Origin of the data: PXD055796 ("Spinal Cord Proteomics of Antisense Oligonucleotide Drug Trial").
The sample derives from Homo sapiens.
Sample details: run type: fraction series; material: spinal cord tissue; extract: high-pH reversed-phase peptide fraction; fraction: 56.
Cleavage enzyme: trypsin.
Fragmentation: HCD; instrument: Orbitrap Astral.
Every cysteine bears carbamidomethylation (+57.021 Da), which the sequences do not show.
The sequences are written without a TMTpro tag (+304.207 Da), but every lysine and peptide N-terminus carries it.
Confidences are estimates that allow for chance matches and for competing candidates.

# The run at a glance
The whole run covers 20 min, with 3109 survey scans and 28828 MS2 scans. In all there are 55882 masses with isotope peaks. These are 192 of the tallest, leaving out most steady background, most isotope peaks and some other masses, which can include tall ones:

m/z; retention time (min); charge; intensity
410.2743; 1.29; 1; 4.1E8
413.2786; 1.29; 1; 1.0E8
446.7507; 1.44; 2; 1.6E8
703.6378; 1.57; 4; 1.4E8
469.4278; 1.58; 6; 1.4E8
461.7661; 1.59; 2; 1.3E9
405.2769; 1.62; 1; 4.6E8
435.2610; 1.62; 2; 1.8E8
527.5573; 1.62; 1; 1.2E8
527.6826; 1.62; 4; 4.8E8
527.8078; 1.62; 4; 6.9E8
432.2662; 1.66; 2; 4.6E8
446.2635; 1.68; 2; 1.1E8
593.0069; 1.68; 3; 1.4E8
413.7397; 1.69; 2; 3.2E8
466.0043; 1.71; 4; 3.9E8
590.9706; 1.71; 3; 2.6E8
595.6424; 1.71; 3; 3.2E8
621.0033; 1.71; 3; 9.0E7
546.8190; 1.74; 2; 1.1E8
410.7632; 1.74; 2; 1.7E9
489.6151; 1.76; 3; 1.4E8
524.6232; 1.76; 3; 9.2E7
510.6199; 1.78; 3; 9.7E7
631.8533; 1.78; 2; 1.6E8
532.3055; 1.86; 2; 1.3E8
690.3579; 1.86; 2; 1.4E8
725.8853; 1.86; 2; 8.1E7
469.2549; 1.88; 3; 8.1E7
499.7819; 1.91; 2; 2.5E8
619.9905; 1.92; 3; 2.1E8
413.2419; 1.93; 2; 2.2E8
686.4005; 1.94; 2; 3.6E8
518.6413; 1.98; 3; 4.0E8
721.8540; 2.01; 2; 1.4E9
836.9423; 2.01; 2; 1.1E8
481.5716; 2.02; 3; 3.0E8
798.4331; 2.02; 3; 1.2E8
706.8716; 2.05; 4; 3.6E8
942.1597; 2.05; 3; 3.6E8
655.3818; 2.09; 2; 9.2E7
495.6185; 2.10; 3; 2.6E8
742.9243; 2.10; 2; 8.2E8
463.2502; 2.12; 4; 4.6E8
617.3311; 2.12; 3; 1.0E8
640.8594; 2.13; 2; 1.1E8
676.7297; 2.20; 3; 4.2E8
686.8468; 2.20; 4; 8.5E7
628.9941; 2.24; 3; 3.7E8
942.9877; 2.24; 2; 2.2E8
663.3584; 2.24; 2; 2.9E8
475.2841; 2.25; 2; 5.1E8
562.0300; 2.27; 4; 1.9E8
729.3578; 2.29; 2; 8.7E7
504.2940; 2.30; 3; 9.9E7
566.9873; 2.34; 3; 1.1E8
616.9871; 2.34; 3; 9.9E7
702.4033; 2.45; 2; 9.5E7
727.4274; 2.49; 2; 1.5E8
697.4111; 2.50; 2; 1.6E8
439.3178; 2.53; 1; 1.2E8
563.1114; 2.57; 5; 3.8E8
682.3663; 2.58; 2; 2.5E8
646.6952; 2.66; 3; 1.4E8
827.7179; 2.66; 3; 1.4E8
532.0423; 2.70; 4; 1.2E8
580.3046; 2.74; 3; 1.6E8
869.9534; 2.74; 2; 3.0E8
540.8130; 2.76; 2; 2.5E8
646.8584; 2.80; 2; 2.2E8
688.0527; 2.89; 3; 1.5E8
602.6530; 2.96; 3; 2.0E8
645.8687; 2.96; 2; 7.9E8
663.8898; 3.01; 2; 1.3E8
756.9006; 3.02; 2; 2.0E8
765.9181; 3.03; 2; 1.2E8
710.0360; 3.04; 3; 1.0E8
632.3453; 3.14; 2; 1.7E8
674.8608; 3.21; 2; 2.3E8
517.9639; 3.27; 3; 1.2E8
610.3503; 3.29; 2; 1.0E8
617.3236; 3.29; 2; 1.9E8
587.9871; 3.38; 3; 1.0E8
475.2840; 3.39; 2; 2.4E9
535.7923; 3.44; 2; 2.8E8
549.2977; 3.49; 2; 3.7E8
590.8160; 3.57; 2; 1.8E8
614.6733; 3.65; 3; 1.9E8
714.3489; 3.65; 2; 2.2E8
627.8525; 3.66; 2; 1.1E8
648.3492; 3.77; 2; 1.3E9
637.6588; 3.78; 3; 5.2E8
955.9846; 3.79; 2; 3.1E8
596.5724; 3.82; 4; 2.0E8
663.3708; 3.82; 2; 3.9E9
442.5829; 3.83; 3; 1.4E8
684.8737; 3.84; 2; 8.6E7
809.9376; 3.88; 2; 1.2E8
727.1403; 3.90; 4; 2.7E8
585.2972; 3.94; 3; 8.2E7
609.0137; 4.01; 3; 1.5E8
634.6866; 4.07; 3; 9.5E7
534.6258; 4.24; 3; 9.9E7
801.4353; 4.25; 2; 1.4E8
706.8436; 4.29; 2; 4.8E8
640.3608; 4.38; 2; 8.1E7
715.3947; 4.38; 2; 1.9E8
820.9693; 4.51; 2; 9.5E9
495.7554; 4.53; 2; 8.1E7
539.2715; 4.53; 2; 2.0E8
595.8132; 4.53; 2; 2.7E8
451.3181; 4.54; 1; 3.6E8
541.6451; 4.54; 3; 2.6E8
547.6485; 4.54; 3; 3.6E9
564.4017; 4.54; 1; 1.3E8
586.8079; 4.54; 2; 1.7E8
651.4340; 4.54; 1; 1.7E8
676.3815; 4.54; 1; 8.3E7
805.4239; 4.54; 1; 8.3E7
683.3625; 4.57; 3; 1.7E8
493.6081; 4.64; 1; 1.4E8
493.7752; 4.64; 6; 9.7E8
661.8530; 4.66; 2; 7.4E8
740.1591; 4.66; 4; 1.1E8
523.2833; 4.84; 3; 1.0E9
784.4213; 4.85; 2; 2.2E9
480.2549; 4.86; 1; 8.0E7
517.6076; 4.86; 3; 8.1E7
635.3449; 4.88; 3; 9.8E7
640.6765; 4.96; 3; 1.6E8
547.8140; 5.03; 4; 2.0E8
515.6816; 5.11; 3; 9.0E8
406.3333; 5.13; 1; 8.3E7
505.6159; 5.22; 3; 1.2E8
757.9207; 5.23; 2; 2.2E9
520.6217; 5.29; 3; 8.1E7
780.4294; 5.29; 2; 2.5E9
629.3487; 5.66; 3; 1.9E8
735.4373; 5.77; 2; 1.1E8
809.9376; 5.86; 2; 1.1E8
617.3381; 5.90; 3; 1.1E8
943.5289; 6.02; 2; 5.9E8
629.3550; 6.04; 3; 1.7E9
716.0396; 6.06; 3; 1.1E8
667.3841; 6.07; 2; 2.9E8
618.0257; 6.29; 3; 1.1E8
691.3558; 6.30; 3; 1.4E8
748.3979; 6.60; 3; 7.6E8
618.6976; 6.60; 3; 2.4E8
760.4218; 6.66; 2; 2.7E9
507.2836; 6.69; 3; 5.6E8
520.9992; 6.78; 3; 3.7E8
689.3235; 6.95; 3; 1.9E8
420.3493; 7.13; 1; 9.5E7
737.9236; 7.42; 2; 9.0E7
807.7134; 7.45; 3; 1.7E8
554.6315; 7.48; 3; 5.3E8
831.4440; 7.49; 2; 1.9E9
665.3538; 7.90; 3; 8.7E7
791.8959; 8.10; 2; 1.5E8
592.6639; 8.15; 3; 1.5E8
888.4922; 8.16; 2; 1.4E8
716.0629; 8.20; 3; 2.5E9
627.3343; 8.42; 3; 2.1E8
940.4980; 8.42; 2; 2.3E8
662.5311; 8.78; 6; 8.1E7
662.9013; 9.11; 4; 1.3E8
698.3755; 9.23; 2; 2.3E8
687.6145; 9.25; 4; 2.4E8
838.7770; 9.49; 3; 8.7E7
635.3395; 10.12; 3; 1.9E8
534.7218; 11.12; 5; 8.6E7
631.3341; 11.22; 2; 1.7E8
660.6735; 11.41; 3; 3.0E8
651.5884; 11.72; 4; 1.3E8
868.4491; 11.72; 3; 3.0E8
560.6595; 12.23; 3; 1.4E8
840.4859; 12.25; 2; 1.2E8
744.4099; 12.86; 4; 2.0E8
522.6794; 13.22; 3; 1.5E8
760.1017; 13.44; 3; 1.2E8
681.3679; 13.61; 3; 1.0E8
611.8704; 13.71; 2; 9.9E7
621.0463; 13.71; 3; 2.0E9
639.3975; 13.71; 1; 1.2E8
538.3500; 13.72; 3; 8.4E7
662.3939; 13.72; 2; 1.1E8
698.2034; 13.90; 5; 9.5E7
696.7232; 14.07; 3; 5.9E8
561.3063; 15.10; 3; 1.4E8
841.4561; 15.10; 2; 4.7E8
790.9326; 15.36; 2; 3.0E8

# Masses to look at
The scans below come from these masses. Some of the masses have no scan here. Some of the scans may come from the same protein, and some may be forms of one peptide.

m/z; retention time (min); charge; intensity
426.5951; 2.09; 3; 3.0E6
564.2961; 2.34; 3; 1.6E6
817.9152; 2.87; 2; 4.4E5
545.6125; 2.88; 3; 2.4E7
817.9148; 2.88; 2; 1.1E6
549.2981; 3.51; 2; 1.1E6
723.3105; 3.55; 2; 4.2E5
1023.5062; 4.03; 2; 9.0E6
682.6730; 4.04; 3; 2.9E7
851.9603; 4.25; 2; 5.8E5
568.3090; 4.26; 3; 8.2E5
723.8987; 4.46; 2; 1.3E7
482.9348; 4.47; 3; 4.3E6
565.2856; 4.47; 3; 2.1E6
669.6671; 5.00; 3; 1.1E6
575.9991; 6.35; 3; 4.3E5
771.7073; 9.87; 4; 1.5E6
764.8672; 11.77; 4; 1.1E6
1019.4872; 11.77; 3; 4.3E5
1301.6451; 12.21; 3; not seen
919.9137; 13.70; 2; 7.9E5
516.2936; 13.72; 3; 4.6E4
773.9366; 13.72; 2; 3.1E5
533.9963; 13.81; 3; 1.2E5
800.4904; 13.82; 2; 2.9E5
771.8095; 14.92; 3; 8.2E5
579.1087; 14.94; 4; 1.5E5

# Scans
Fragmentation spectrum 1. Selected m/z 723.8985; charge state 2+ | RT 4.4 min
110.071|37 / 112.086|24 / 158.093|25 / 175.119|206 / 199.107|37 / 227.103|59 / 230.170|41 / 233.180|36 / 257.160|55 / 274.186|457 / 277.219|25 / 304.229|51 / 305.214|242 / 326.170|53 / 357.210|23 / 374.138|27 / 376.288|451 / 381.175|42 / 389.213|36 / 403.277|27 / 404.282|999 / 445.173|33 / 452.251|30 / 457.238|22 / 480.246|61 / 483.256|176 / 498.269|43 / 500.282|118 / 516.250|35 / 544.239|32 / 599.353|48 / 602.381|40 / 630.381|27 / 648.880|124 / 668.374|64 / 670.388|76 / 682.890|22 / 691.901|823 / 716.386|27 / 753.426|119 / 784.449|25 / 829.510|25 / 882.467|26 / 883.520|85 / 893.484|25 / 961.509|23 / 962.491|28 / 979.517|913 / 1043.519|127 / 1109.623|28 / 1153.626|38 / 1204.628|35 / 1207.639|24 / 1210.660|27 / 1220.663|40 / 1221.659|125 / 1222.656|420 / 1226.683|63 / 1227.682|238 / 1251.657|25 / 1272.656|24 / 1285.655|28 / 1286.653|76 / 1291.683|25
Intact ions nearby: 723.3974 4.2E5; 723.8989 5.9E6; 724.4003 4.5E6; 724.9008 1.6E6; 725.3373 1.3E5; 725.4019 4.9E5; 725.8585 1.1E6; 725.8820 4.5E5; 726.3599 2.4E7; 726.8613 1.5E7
Ion assignments: 175.119: y1 +R, 274.186: y2 +V, 500.282: y4 +PE, 599.353: y5 +V, 670.388: y6 +A, 1043.519: y9 +PEM[+15.9949], 404.282: b1 +V, 630.381: b3 +PE, 158.093: y1-NH3, 257.160: y2-NH3, 483.256: y4-NH3, 753.426: y7-CH4SO, 882.467: y8-CH4SO, 979.517: y9-CH4SO, 784.449: b5-CH4SO, 883.520: b6-CH4SO, 1109.623: b8-CH4SO, 376.288: a1, 602.381: a3, 691.901: p-CH4SO(2+), 326.170: internal-VPE, 374.138: internal-PEM[+15.9949], 445.173: internal-PEM[+15.9949]A, 544.239: internal-PEM[+15.9949]AV, 112.086: immonium R-NH3, 305.214: whole tag
Proposed sequence: VPEM[+15.9949]AVPEVR, 0.99
Protein: Periaxin (PRX, Q9BXM0)

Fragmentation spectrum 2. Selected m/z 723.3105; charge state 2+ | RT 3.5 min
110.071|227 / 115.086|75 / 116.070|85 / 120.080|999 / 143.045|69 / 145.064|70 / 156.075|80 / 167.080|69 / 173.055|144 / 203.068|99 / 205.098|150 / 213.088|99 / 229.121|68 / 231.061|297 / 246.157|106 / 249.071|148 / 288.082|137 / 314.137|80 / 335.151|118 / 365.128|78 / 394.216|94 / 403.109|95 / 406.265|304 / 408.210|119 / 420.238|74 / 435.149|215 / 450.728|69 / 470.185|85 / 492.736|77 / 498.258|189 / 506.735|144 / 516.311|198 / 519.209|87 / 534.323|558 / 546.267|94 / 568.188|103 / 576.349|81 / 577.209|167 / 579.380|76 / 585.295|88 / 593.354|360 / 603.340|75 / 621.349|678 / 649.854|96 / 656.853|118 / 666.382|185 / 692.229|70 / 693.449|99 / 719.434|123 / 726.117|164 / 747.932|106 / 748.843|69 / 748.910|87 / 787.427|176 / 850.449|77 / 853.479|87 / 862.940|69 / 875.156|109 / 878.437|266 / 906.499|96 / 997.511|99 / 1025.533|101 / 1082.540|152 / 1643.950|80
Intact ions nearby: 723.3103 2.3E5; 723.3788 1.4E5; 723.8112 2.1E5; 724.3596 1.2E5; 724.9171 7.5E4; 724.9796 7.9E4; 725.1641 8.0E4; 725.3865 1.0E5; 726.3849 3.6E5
Ion assignments: 249.071: y2 +DD, 568.188: y5 +FGD, 406.265: b1 +T, 534.323: b2 +Q, 621.349: b3 +S, 878.437: b5 +PC, 1082.540: b7 +FG, 231.061: y2-H2O, 403.109: y4-H2O, 516.311: b2-H2O, 603.340: b3-H2O, 593.354: a3, 173.055: internal-GD, 205.098: internal-FG, 288.082: internal-GDD, 365.128: internal-CFG, 435.149: internal-FGDD, 577.209: internal-PCFGD, 120.080: immonium F
Proposed sequence: TQSPCFGDDD, 0.99
Protein: Secernin-1 (SCRN1, Q12765)

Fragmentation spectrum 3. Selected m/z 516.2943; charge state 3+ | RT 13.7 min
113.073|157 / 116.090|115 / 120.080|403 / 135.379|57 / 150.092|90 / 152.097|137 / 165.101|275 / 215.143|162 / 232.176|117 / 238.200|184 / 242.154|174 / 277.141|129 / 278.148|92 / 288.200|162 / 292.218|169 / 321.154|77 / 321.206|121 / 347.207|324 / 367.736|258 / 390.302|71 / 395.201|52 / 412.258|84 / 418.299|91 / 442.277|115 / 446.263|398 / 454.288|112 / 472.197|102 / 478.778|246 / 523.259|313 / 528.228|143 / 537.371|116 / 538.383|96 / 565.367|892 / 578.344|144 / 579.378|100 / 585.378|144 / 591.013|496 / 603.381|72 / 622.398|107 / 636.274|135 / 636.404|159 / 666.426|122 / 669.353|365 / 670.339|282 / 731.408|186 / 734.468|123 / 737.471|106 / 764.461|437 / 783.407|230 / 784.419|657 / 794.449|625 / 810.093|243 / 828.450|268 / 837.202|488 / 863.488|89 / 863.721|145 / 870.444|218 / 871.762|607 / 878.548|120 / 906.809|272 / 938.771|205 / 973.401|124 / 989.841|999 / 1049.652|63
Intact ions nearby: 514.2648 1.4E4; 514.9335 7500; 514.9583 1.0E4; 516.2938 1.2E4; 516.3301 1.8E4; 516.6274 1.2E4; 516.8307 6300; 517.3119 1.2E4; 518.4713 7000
Ion assignments: 395.201: y3 +GYR, 523.259: y4 +Q, 670.339: y5 +F, 783.407: y6 +L, 418.299: b1 +L, 565.367: b2 +F, 636.404: b3 +A, 764.461: b4 +Q, 321.154: y2-NH3, 390.302: a1, 537.371: a2, 120.080: immonium F
Proposed sequence: LFAQLFQGYR, 0.99
Protein: Myotubularin-related protein 13 (SBF2, Q86WG5)

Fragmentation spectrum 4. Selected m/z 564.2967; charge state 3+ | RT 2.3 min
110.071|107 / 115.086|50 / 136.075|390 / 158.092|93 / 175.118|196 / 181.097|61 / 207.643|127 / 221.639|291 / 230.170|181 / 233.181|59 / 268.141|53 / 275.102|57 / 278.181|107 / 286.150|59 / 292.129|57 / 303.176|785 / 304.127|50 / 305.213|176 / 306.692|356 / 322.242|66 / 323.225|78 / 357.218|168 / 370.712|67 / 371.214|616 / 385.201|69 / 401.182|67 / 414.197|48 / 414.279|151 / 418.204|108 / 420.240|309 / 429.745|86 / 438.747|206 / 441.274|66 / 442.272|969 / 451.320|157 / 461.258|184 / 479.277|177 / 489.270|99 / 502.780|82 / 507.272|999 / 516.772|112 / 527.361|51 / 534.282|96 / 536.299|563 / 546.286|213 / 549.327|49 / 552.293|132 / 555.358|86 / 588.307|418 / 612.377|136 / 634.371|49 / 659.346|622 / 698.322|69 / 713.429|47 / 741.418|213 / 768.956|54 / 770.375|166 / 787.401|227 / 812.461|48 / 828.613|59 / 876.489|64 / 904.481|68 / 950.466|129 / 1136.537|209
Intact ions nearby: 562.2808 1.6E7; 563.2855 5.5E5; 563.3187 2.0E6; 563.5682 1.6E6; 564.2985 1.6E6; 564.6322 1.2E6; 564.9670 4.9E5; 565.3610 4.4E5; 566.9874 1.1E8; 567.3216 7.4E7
Ion assignments: 175.118: y1 +R, 303.176: y3 +GA, 418.204: y4 +D, 588.307: y6 +AV, 659.346: y7 +A, 787.401: y8 +Q, 950.466: y9 +Y, 1136.537: y11 +GE, 442.272: b1 +H, 221.639: b1(2+), 555.358: b2 +L, 278.181: b2(2+), 612.377: b3 +G, 306.692: b3(2+), 741.418: b4 +E, 371.214: b4(2+), 904.481: b5 +Y, 516.772: b6(2+) +Q, 552.293: b7(2+) +A, 158.092: y1-NH3, 286.150: y3-NH3, 401.182: y4-NH3, 770.375: y8-NH3, 385.201: y8-H2O(2+), 414.279: a1, 527.361: a2, 713.429: a4, 876.489: a5, 292.129: internal-YQ, 110.071: immonium H, 136.075: immonium Y, 305.213: whole tag
Proposed sequence: HLGEYQAAVDGAR, 0.99
Protein: Clathrin heavy chain 1 (CLTC, Q00610)

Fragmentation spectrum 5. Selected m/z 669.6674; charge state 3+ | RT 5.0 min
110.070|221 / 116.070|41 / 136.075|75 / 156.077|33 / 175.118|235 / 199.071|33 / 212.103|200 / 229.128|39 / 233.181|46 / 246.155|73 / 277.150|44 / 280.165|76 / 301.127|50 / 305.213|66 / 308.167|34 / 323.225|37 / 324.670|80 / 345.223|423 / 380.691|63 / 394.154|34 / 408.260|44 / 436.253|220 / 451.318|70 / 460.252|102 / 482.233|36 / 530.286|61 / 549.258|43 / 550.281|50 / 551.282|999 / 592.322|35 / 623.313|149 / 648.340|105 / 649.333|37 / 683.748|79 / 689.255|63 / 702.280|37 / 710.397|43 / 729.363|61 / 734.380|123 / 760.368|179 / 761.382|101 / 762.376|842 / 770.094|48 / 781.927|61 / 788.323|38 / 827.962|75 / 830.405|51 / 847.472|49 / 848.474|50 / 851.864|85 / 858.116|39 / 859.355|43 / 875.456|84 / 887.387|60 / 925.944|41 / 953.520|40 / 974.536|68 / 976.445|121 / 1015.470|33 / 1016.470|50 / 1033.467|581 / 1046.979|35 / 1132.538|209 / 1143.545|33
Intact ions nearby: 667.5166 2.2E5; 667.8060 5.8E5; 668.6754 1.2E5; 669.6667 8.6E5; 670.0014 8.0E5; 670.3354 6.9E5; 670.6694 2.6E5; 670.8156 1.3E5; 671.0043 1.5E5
Ion assignments: 175.118: y1 +R, 246.155: y2 +A, 345.223: y3 +V, 460.252: y4 +D, 623.313: y5 +Y, 760.368: y6 +H, 380.691: y6(2+), 976.445: y8 +SE, 1033.467: y9 +G, 1132.538: y10 +V, 436.253: b1 +M, 551.282: b2 +D, 648.340: b3 +P, 762.376: b4 +N, 875.456: b5 +I, 974.536: b6 +V, 229.128: y2-NH3, 1015.470: y9-H2O, 408.260: a1, 734.380: a4, 212.103: internal-PN, 301.127: internal-HY, 110.070: immonium H, 136.075: immonium Y, 305.213: whole tag
Proposed sequence: MDPNIVGSEHYDVAR, 0.99
Protein: ATP synthase F(1) complex subunit beta, mitochondrial (ATP5F1B, P06576)

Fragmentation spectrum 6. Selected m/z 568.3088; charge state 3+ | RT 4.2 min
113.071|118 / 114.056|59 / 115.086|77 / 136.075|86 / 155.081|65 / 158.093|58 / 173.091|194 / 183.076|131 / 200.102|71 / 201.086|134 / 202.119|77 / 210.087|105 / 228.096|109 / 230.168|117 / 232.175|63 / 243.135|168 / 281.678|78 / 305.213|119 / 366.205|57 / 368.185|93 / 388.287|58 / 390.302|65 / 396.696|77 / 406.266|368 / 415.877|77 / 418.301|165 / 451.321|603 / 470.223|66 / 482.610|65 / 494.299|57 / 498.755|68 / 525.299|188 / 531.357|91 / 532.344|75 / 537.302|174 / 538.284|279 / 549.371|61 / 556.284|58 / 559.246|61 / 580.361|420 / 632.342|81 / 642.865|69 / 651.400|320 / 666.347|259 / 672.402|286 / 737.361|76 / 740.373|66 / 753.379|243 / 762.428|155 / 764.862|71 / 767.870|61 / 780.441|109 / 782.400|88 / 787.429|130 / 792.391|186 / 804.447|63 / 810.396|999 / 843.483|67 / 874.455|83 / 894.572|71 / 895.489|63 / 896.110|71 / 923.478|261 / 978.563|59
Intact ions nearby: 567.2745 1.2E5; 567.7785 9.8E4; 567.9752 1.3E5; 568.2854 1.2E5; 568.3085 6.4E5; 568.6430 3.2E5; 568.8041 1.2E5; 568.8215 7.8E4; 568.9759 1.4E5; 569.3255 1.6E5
Ion assignments: 451.321: y1 +K, 580.361: y2 +E, 651.400: y3 +A, 780.441: y4 +E, 406.266: b1 +T, 537.302: b2 +M, 666.347: b3 +E, 753.379: b4 +S, 810.396: b5 +G, 923.478: b6 +L, 281.678: y2-H2O(2+), 762.428: y4-H2O, 792.391: b5-H2O, 782.400: a5, 895.489: a6, 173.091: internal-EA-CO, 183.076: internal-EA-H2O, 201.086: internal-EA, 243.135: internal-LE, 305.213: whole tag
Proposed sequence: TMESGLEAEK, 0.99
Protein: Ras association domain-containing protein 8 (RASSF8, Q8NHQ8)

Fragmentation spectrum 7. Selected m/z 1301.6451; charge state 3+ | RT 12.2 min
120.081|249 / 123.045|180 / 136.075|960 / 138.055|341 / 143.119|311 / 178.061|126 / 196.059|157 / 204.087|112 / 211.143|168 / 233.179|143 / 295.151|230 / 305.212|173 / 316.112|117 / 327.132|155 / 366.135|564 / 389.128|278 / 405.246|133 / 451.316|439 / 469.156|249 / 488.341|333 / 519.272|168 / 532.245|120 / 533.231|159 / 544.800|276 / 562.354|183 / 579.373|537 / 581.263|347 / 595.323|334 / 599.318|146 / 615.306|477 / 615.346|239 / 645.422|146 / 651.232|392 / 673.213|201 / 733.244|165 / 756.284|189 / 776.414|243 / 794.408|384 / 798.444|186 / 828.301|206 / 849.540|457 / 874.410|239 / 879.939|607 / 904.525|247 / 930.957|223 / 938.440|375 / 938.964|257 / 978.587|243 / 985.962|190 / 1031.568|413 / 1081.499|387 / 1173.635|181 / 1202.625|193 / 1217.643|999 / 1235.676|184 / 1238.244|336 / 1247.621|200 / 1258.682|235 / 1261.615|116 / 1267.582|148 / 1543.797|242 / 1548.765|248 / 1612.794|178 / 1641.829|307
Ion assignments: 451.316: y1 +K, 579.373: y2 +Q, 1261.615: y19(2+), 645.422: b3 +LLN, 1031.568: b6 +QEE, 1217.643: b8 +GE, 562.354: y2-NH3, 316.112: internal-EEG, 136.075: immonium Y, 305.212: whole tag
Proposed sequence: LLNQEEGEYYNVPIPEGDEEGNMELRQK picked at isotope +1, 0.40 or LLNQEEGEYYN[+0.9840]VPIPEGDEEGNMELRQK, 0.10
Protein: Protein kinase C alpha type (PRKCA, P17252), if the peptide is right

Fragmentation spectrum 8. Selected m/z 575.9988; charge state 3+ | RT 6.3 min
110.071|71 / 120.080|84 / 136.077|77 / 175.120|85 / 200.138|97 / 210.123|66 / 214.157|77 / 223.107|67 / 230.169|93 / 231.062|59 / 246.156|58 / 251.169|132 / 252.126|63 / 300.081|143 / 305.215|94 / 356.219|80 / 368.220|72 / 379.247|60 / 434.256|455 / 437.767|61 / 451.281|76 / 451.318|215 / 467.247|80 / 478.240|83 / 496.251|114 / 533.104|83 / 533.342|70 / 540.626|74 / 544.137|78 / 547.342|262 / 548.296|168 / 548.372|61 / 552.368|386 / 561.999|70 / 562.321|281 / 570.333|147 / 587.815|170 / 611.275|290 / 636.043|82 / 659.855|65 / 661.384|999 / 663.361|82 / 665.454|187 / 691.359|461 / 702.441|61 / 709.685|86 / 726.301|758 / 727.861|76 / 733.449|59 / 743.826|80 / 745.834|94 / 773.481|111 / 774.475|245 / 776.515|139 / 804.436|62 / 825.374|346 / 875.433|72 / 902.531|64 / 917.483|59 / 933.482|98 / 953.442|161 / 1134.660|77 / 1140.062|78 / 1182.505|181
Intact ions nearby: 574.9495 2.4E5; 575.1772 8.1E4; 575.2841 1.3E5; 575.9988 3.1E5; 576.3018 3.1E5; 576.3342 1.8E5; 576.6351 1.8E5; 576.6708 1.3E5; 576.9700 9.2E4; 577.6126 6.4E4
Ion assignments: 451.318: y1 +K, 552.368: y2 +T, 665.454: y3 +L, 434.256: b1 +E, 562.321: b2 +Q, 691.359: b3 +E, 804.436: b4 +L, 933.482: b5 +E, 663.361: a3, 570.333: p-NH3(3+), 305.215: whole tag
Proposed sequence: EQELEQLTK, 0.99
Protein: Ras association domain-containing protein 8 (RASSF8, Q8NHQ8)
Likely co-fragmented peptide: ELNIQVDDSYAR, 3+, precursor 576.30. Ions: 175.120: y1, 246.156: y2, 496.251: y4, 547.342: b2, 611.275: y5, 661.384: b3, 726.301: y6, 825.374: y7, 902.531: b5

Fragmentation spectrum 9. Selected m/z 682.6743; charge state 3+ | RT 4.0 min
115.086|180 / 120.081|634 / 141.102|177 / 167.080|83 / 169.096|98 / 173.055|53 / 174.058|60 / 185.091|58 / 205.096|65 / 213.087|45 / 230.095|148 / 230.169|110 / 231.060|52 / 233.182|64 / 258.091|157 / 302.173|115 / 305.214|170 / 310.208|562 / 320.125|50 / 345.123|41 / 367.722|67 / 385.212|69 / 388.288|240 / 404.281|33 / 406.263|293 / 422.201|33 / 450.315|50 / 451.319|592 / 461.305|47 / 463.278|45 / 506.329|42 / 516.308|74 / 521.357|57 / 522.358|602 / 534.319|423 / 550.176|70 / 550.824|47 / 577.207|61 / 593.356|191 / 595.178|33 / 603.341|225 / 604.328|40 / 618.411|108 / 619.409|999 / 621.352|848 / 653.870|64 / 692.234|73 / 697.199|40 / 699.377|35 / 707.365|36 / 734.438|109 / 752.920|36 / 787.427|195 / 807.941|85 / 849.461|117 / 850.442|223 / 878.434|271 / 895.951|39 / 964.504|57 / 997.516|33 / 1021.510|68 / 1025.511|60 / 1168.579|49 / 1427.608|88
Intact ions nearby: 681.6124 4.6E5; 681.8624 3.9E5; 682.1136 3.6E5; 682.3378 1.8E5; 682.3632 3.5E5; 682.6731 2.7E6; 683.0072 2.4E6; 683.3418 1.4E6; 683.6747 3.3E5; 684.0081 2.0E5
Relative to scan 2, this peptide measures about 600.39 Da heavier. Shared peaks include scan 2's b1, b2, b3 and b5. Shifted by that mass: that scan's y2 to 849.461 (y5 here), y5 to 1168.579 (y8 here).
Ion assignments: 451.319: y1 +K, 522.358: y2 +A, 619.409: y3 +P, 310.208: y3(2+), 734.438: y4 +D, 367.722: y4(2+), 849.461: y5 +D, 1021.510: y7 +GD, 1168.579: y8 +F, 406.263: b1 +T, 534.319: b2 +Q, 621.352: b3 +S, 878.434: b5 +PC, 1025.511: b6 +F, 1427.608: b10, 516.308: b2-H2O, 603.341: b3-H2O, 604.328: b3-NH3, 506.329: a2, 593.356: a3, 850.442: a5, 141.102: internal-PA-CO, 167.080: internal-SP-H2O, 169.096: internal-PA, 173.055: internal-GD, 185.091: internal-SP, 205.096: internal-FG, 213.087: internal-DP, 230.095: internal-PC-CO, 231.060: internal-DD, 258.091: internal-PC, 320.125: internal-FGD, 345.123: internal-SPC, 577.207: internal-PCFGD, 692.234: internal-PCFGDD, 120.081: immonium F, 305.214: whole tag
Proposed sequence: TQSPCFGDDDPAK, 0.99
Protein: Secernin-1 (SCRN1, Q12765)

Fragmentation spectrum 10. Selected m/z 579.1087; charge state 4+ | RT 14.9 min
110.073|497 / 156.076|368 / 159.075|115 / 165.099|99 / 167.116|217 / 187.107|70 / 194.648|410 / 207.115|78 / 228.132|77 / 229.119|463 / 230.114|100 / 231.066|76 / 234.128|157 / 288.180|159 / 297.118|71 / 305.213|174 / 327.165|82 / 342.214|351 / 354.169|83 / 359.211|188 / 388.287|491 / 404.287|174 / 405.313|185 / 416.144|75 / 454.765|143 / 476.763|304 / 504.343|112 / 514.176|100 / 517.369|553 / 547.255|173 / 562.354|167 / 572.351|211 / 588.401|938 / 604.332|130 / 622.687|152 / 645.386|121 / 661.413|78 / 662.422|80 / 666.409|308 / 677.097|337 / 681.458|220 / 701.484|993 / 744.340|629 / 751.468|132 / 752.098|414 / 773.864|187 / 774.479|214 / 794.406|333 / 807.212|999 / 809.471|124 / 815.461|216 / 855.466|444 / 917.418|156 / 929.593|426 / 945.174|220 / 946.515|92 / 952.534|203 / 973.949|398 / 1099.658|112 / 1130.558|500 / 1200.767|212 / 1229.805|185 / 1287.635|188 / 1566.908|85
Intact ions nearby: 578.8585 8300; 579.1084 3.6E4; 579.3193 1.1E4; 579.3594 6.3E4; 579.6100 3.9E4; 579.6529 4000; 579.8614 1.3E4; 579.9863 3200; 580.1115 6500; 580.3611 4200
Ion assignments: 156.076: y1 +H, 855.466: y7, 952.534: y8 +P, 476.763: y8(2+), 404.287: b1 +V, 517.369: b2 +L, 588.401: b3 +A, 701.484: b4 +L, 929.593: b6 +LD, 681.458: b7(2+) +K, 645.386: internal-DKP, 661.413: internal-LDK, 774.479: internal-KPPF, 110.073: immonium H, 305.213: whole tag
Proposed sequence: VLALLDKPPFLTQLH, 0.99
Protein: Protein kinase C alpha type (PRKCA, P17252)

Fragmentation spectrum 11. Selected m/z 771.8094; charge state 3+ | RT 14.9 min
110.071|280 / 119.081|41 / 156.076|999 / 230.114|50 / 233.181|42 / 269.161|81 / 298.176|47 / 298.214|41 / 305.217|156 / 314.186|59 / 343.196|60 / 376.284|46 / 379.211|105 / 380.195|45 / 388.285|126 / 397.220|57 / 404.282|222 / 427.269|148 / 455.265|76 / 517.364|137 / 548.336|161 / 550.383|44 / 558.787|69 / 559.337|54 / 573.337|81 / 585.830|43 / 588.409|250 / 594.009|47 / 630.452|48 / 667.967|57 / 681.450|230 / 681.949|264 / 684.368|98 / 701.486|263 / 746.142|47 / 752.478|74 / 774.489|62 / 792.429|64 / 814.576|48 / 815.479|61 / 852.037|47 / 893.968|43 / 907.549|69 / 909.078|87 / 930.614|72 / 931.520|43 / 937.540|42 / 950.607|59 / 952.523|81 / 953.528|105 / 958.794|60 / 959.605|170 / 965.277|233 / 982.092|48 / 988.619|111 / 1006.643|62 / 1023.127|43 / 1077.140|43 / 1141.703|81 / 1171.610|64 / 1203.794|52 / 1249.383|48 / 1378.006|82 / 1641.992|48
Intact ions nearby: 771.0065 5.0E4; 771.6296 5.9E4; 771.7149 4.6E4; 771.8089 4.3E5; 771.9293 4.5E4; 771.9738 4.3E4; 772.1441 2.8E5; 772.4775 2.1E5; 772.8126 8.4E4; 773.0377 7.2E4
The same neutral mass as scan 10, in a different charge state and at about the same time. The peaks in common include that scan's b1, b2, b3, b4, b7(2+), y1 and y8.
Ion assignments: 156.076: y1 +H, 269.161: y2 +L, 397.220: y3 +Q, 952.523: y8, 404.282: b1 +V, 517.364: b2 +L, 588.409: b3 +A, 701.486: b4 +L, 814.576: b5 +L, 681.450: b7(2+) +DK, 852.037: b10(2+) +PPF, 1023.127: b13(2+) +LTQ, 379.211: y3-H2O, 380.195: y3-NH3, 950.607: b12-NH3(2+), 376.284: a1, 230.114: internal-TQ, 298.214: internal-LAL, 343.196: internal-LTQ, 455.265: internal-PPFL, 548.336: internal-DK, 684.368: internal-PPFLTQ, 110.071: immonium H, 681.949: b7(2+) M+1
Proposed sequence: VLALLDKPPFLTQLH, 0.99
Protein: Protein kinase C alpha type (PRKCA, P17252)

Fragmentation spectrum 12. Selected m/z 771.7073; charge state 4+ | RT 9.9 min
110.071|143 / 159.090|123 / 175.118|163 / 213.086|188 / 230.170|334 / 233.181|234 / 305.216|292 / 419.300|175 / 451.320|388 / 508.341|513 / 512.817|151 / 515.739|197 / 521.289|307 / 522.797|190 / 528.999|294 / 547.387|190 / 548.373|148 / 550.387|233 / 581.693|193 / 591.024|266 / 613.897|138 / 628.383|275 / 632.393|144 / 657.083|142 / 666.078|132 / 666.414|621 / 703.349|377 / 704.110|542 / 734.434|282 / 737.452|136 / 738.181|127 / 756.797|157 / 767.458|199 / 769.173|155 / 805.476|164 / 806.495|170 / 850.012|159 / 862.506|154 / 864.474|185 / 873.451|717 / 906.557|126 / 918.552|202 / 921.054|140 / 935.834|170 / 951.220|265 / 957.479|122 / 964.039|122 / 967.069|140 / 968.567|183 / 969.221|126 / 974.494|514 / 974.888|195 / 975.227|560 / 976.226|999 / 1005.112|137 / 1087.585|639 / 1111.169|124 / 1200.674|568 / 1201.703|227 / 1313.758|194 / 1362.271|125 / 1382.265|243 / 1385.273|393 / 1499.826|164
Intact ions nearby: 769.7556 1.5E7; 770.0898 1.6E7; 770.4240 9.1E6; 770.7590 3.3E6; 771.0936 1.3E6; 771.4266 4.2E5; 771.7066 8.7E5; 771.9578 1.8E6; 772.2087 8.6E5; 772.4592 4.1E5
Ion assignments: 175.118: y1 +R, 703.349: y6, 873.451: y8 +GI, 974.494: y9 +T, 1087.585: y10 +L, 1200.674: y11 +L, 1313.758: y12 +L, 1499.826: y13 +W, 521.289: b2 +TD, 512.817: b4(2+) +AK, 528.999: b6(3+) +QK, 591.024: b7(3+) +W, 666.414: b9(3+) +LL, 704.110: b10(3+) +L, 756.797: b12(3+) +TG, 957.479: y9-NH3, 767.458: p-NH3(4+), 159.090: immonium W, 305.216: whole tag
Proposed sequence: TDAKQKWLLLTGISAQQNR, 0.99
Protein: Clathrin heavy chain 1 (CLTC, Q00610)

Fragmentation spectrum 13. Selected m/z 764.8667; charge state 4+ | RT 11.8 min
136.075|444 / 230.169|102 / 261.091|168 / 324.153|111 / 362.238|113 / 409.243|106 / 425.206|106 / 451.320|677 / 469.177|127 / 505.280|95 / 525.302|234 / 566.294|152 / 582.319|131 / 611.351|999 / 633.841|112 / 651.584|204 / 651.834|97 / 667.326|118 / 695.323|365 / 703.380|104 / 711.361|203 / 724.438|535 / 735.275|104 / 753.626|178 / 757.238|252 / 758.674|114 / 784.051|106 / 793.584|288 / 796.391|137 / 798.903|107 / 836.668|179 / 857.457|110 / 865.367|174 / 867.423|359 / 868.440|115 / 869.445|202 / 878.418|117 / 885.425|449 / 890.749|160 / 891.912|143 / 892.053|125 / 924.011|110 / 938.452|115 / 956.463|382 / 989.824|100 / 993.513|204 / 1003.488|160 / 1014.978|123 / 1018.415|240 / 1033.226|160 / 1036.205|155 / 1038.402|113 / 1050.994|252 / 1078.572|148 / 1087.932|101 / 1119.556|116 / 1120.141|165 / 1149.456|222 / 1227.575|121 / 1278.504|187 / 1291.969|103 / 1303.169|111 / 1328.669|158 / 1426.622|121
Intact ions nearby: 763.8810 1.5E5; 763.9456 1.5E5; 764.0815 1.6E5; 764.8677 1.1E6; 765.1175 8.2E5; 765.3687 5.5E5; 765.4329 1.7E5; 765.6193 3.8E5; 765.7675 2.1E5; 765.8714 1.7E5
Ion assignments: 451.320: y1 +K, 611.351: y2 +C, 724.438: y3 +L, 1050.994: y14(2+), 362.238: b1 +G, 525.302: b2 +Y, 582.319: b3 +G, 711.361: b4 +E, 885.425: b6 +SS, 956.463: b7 +A, 695.323: y8-NH3(2+), 867.423: b6-H2O, 938.452: b7-H2O, 261.091: internal-ME, 324.153: internal-PPE, 136.075: immonium Y
Proposed sequence: GYGESSAPPEIEEYCMEVLCK, 0.90
Protein: Bifunctional epoxide hydrolase 2 (EPHX2, P34913)

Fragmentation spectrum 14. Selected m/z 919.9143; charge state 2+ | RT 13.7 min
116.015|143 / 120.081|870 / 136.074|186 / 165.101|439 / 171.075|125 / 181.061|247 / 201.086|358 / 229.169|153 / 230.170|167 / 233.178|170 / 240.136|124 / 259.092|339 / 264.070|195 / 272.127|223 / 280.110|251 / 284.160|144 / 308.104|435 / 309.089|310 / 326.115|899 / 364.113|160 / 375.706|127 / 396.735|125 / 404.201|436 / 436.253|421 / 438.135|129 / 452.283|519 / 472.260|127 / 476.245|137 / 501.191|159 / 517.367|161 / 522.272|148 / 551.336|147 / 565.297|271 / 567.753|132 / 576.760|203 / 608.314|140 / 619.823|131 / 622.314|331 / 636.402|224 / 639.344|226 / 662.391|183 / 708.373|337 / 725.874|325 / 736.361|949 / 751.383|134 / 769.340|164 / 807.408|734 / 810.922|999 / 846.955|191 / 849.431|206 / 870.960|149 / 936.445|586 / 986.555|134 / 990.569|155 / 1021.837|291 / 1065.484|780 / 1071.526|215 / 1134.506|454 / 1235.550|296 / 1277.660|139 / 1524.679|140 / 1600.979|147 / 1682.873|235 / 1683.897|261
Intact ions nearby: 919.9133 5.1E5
Ion assignments: 326.115: y2 +CF, 436.253: b1 +M, 565.297: b2 +E, 622.314: b3 +G, 736.361: b4 +N, 807.408: b5 +A, 936.445: b6 +E, 1065.484: b7 +E, 308.104: y2-H2O, 1134.506: b8-H2O, 1235.550: b9-H2O, 120.081: immonium F
Proposed sequence: MEGNAEESTLFCF, 0.99
Protein: Clathrin heavy chain 1 (CLTC, Q00610)

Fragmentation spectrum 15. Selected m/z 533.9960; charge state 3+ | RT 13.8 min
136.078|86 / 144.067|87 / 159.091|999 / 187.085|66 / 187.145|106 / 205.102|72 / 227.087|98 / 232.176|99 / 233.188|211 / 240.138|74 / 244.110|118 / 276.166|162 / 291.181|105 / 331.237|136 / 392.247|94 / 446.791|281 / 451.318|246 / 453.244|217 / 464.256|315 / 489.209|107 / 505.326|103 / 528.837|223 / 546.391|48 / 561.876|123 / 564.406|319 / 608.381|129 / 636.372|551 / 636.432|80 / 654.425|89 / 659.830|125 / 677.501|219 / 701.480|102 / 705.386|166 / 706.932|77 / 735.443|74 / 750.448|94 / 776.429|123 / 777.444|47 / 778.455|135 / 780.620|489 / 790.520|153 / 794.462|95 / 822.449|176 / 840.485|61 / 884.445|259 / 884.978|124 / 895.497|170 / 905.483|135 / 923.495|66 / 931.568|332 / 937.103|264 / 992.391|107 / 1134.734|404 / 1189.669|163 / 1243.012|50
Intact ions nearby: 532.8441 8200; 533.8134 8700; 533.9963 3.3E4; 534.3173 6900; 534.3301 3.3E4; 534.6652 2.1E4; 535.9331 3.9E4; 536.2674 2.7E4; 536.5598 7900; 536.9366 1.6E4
Ion assignments: 451.318: y1 +K, 564.406: y2 +L, 677.501: y3 +L, 392.247: b1 +S, 505.326: b2 +L, 636.372: b3 +M, 822.449: b4 +W, 923.495: b5 +T, 546.391: y2-H2O, 905.483: b5-H2O, 608.381: a3, 895.497: a5, 159.091: immonium W
Proposed sequence: SLMWTLLK, 0.99
Protein: Oxysterol-binding protein-related protein 5 (OSBPL5, Q9H0X9)

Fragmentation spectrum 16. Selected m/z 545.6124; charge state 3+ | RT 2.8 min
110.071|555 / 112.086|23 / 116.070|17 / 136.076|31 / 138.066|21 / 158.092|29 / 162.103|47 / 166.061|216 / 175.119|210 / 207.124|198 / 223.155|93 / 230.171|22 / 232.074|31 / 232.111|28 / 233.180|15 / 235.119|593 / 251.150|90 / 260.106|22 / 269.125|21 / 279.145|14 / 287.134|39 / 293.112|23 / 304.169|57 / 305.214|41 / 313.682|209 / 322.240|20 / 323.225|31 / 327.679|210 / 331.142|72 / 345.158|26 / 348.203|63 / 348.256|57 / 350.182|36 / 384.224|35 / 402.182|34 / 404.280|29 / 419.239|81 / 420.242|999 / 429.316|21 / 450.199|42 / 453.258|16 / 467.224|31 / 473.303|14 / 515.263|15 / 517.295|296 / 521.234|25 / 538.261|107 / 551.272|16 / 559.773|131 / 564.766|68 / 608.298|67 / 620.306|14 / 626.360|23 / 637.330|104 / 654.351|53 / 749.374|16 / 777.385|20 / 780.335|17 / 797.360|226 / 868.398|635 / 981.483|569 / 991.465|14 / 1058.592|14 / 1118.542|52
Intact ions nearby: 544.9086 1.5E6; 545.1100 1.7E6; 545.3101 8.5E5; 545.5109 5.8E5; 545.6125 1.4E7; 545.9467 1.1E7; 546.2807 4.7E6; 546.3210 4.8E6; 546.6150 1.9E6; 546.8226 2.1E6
Ion assignments: 175.119: y1 +R, 467.224: y3 +YE, 538.261: y4 +A, 637.330: y5 +V, 797.360: y6 +C, 868.398: y7 +A, 981.483: y8 +L, 1118.542: y9 +H, 559.773: y9(2+), 608.298: y10(2+) +P, 420.242: b1 +D, 517.295: b2 +P, 654.351: b3 +H, 327.679: b3(2+), 384.224: b4(2+) +L, 158.092: y1-NH3, 287.134: y2-NH3, 450.199: y3-NH3, 521.234: y4-NH3, 620.306: y5-NH3, 780.335: y6-NH3, 626.360: a3, 207.124: internal-PH-CO, 223.155: internal-HL-CO, 232.074: internal-AC, 232.111: internal-CV-CO, 235.119: internal-PH, 251.150: internal-HL, 260.106: internal-CV, 293.112: internal-YE, 331.142: internal-ACV, 345.158: internal-LAC, 348.203: internal-PHL, 402.182: internal-ACVA, 419.239: internal-PHLA, 110.071: immonium H, 112.086: immonium R-NH3, 136.076: immonium Y, 305.214: whole tag
Proposed sequence: DPHLACVAYER, 0.99
Protein: Clathrin heavy chain 1 (CLTC, Q00610) (or a close relative)

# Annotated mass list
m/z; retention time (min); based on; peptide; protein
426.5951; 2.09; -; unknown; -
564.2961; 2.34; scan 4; HLGEYQAAVDGAR; CLTC
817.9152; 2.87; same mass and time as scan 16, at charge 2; DPHLACVAYER; CLTC (or a close relative)
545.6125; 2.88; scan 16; DPHLACVAYER; CLTC (or a close relative)
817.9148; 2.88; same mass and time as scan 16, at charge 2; DPHLACVAYER; CLTC (or a close relative)
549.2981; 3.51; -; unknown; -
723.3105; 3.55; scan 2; TQSPCFGDDD; SCRN1
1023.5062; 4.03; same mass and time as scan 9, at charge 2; TQSPCFGDDDPAK; SCRN1
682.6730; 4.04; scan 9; TQSPCFGDDDPAK; SCRN1
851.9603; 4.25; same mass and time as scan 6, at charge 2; TMESGLEAEK; RASSF8
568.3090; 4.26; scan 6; TMESGLEAEK; RASSF8
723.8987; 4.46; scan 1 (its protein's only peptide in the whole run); VPEM[+15.9949]AVPEVR; PRX (rests on one peptide)
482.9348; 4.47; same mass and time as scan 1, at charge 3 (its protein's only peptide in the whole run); VPEM[+15.9949]AVPEVR; PRX (rests on one peptide)
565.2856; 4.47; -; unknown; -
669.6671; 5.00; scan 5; MDPNIVGSEHYDVAR; ATP5F1B
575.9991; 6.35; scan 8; EQELEQLTK; RASSF8
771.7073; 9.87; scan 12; TDAKQKWLLLTGISAQQNR; CLTC
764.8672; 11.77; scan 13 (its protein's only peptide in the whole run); GYGESSAPPEIEEYCMEVLCK; EPHX2 (rests on one peptide)
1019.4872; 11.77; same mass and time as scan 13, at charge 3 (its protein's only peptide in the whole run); GYGESSAPPEIEEYCMEVLCK; EPHX2 (rests on one peptide)
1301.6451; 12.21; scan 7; LLNQEEGEYYNVPIPEGDEEGNMELRQK picked at isotope +1 (only a guess); PRKCA, if the peptide is right
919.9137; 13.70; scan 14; MEGNAEESTLFCF; CLTC
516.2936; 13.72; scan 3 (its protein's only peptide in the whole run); LFAQLFQGYR; SBF2 (rests on one peptide)
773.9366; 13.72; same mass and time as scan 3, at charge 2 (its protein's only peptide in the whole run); LFAQLFQGYR; SBF2 (rests on one peptide)
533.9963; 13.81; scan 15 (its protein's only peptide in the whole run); SLMWTLLK; OSBPL5 (rests on one peptide)
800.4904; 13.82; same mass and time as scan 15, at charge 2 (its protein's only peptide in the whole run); SLMWTLLK; OSBPL5 (rests on one peptide)
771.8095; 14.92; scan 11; VLALLDKPPFLTQLH; PRKCA
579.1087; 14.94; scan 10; VLALLDKPPFLTQLH; PRKCA

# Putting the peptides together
- Scans 2 and 9: 2 peptides of Secernin-1 (SCRN1, Q12765). These scans cover residues 320-332 of its 414 residues.
- Scans 4, 12, 14 and 16: 4 peptides of Clathrin heavy chain 1 (CLTC, Q00610). These scans cover residues 158-176, 206-218, 913-923 and 1233-1245 of its 1675 residues. 1 of the peptides could also come from a close relative.
- Scans 6 and 8: 2 peptides of Ras association domain-containing protein 8 (RASSF8, Q8NHQ8). These scans cover residues 267-276 and 334-342 of its 419 residues.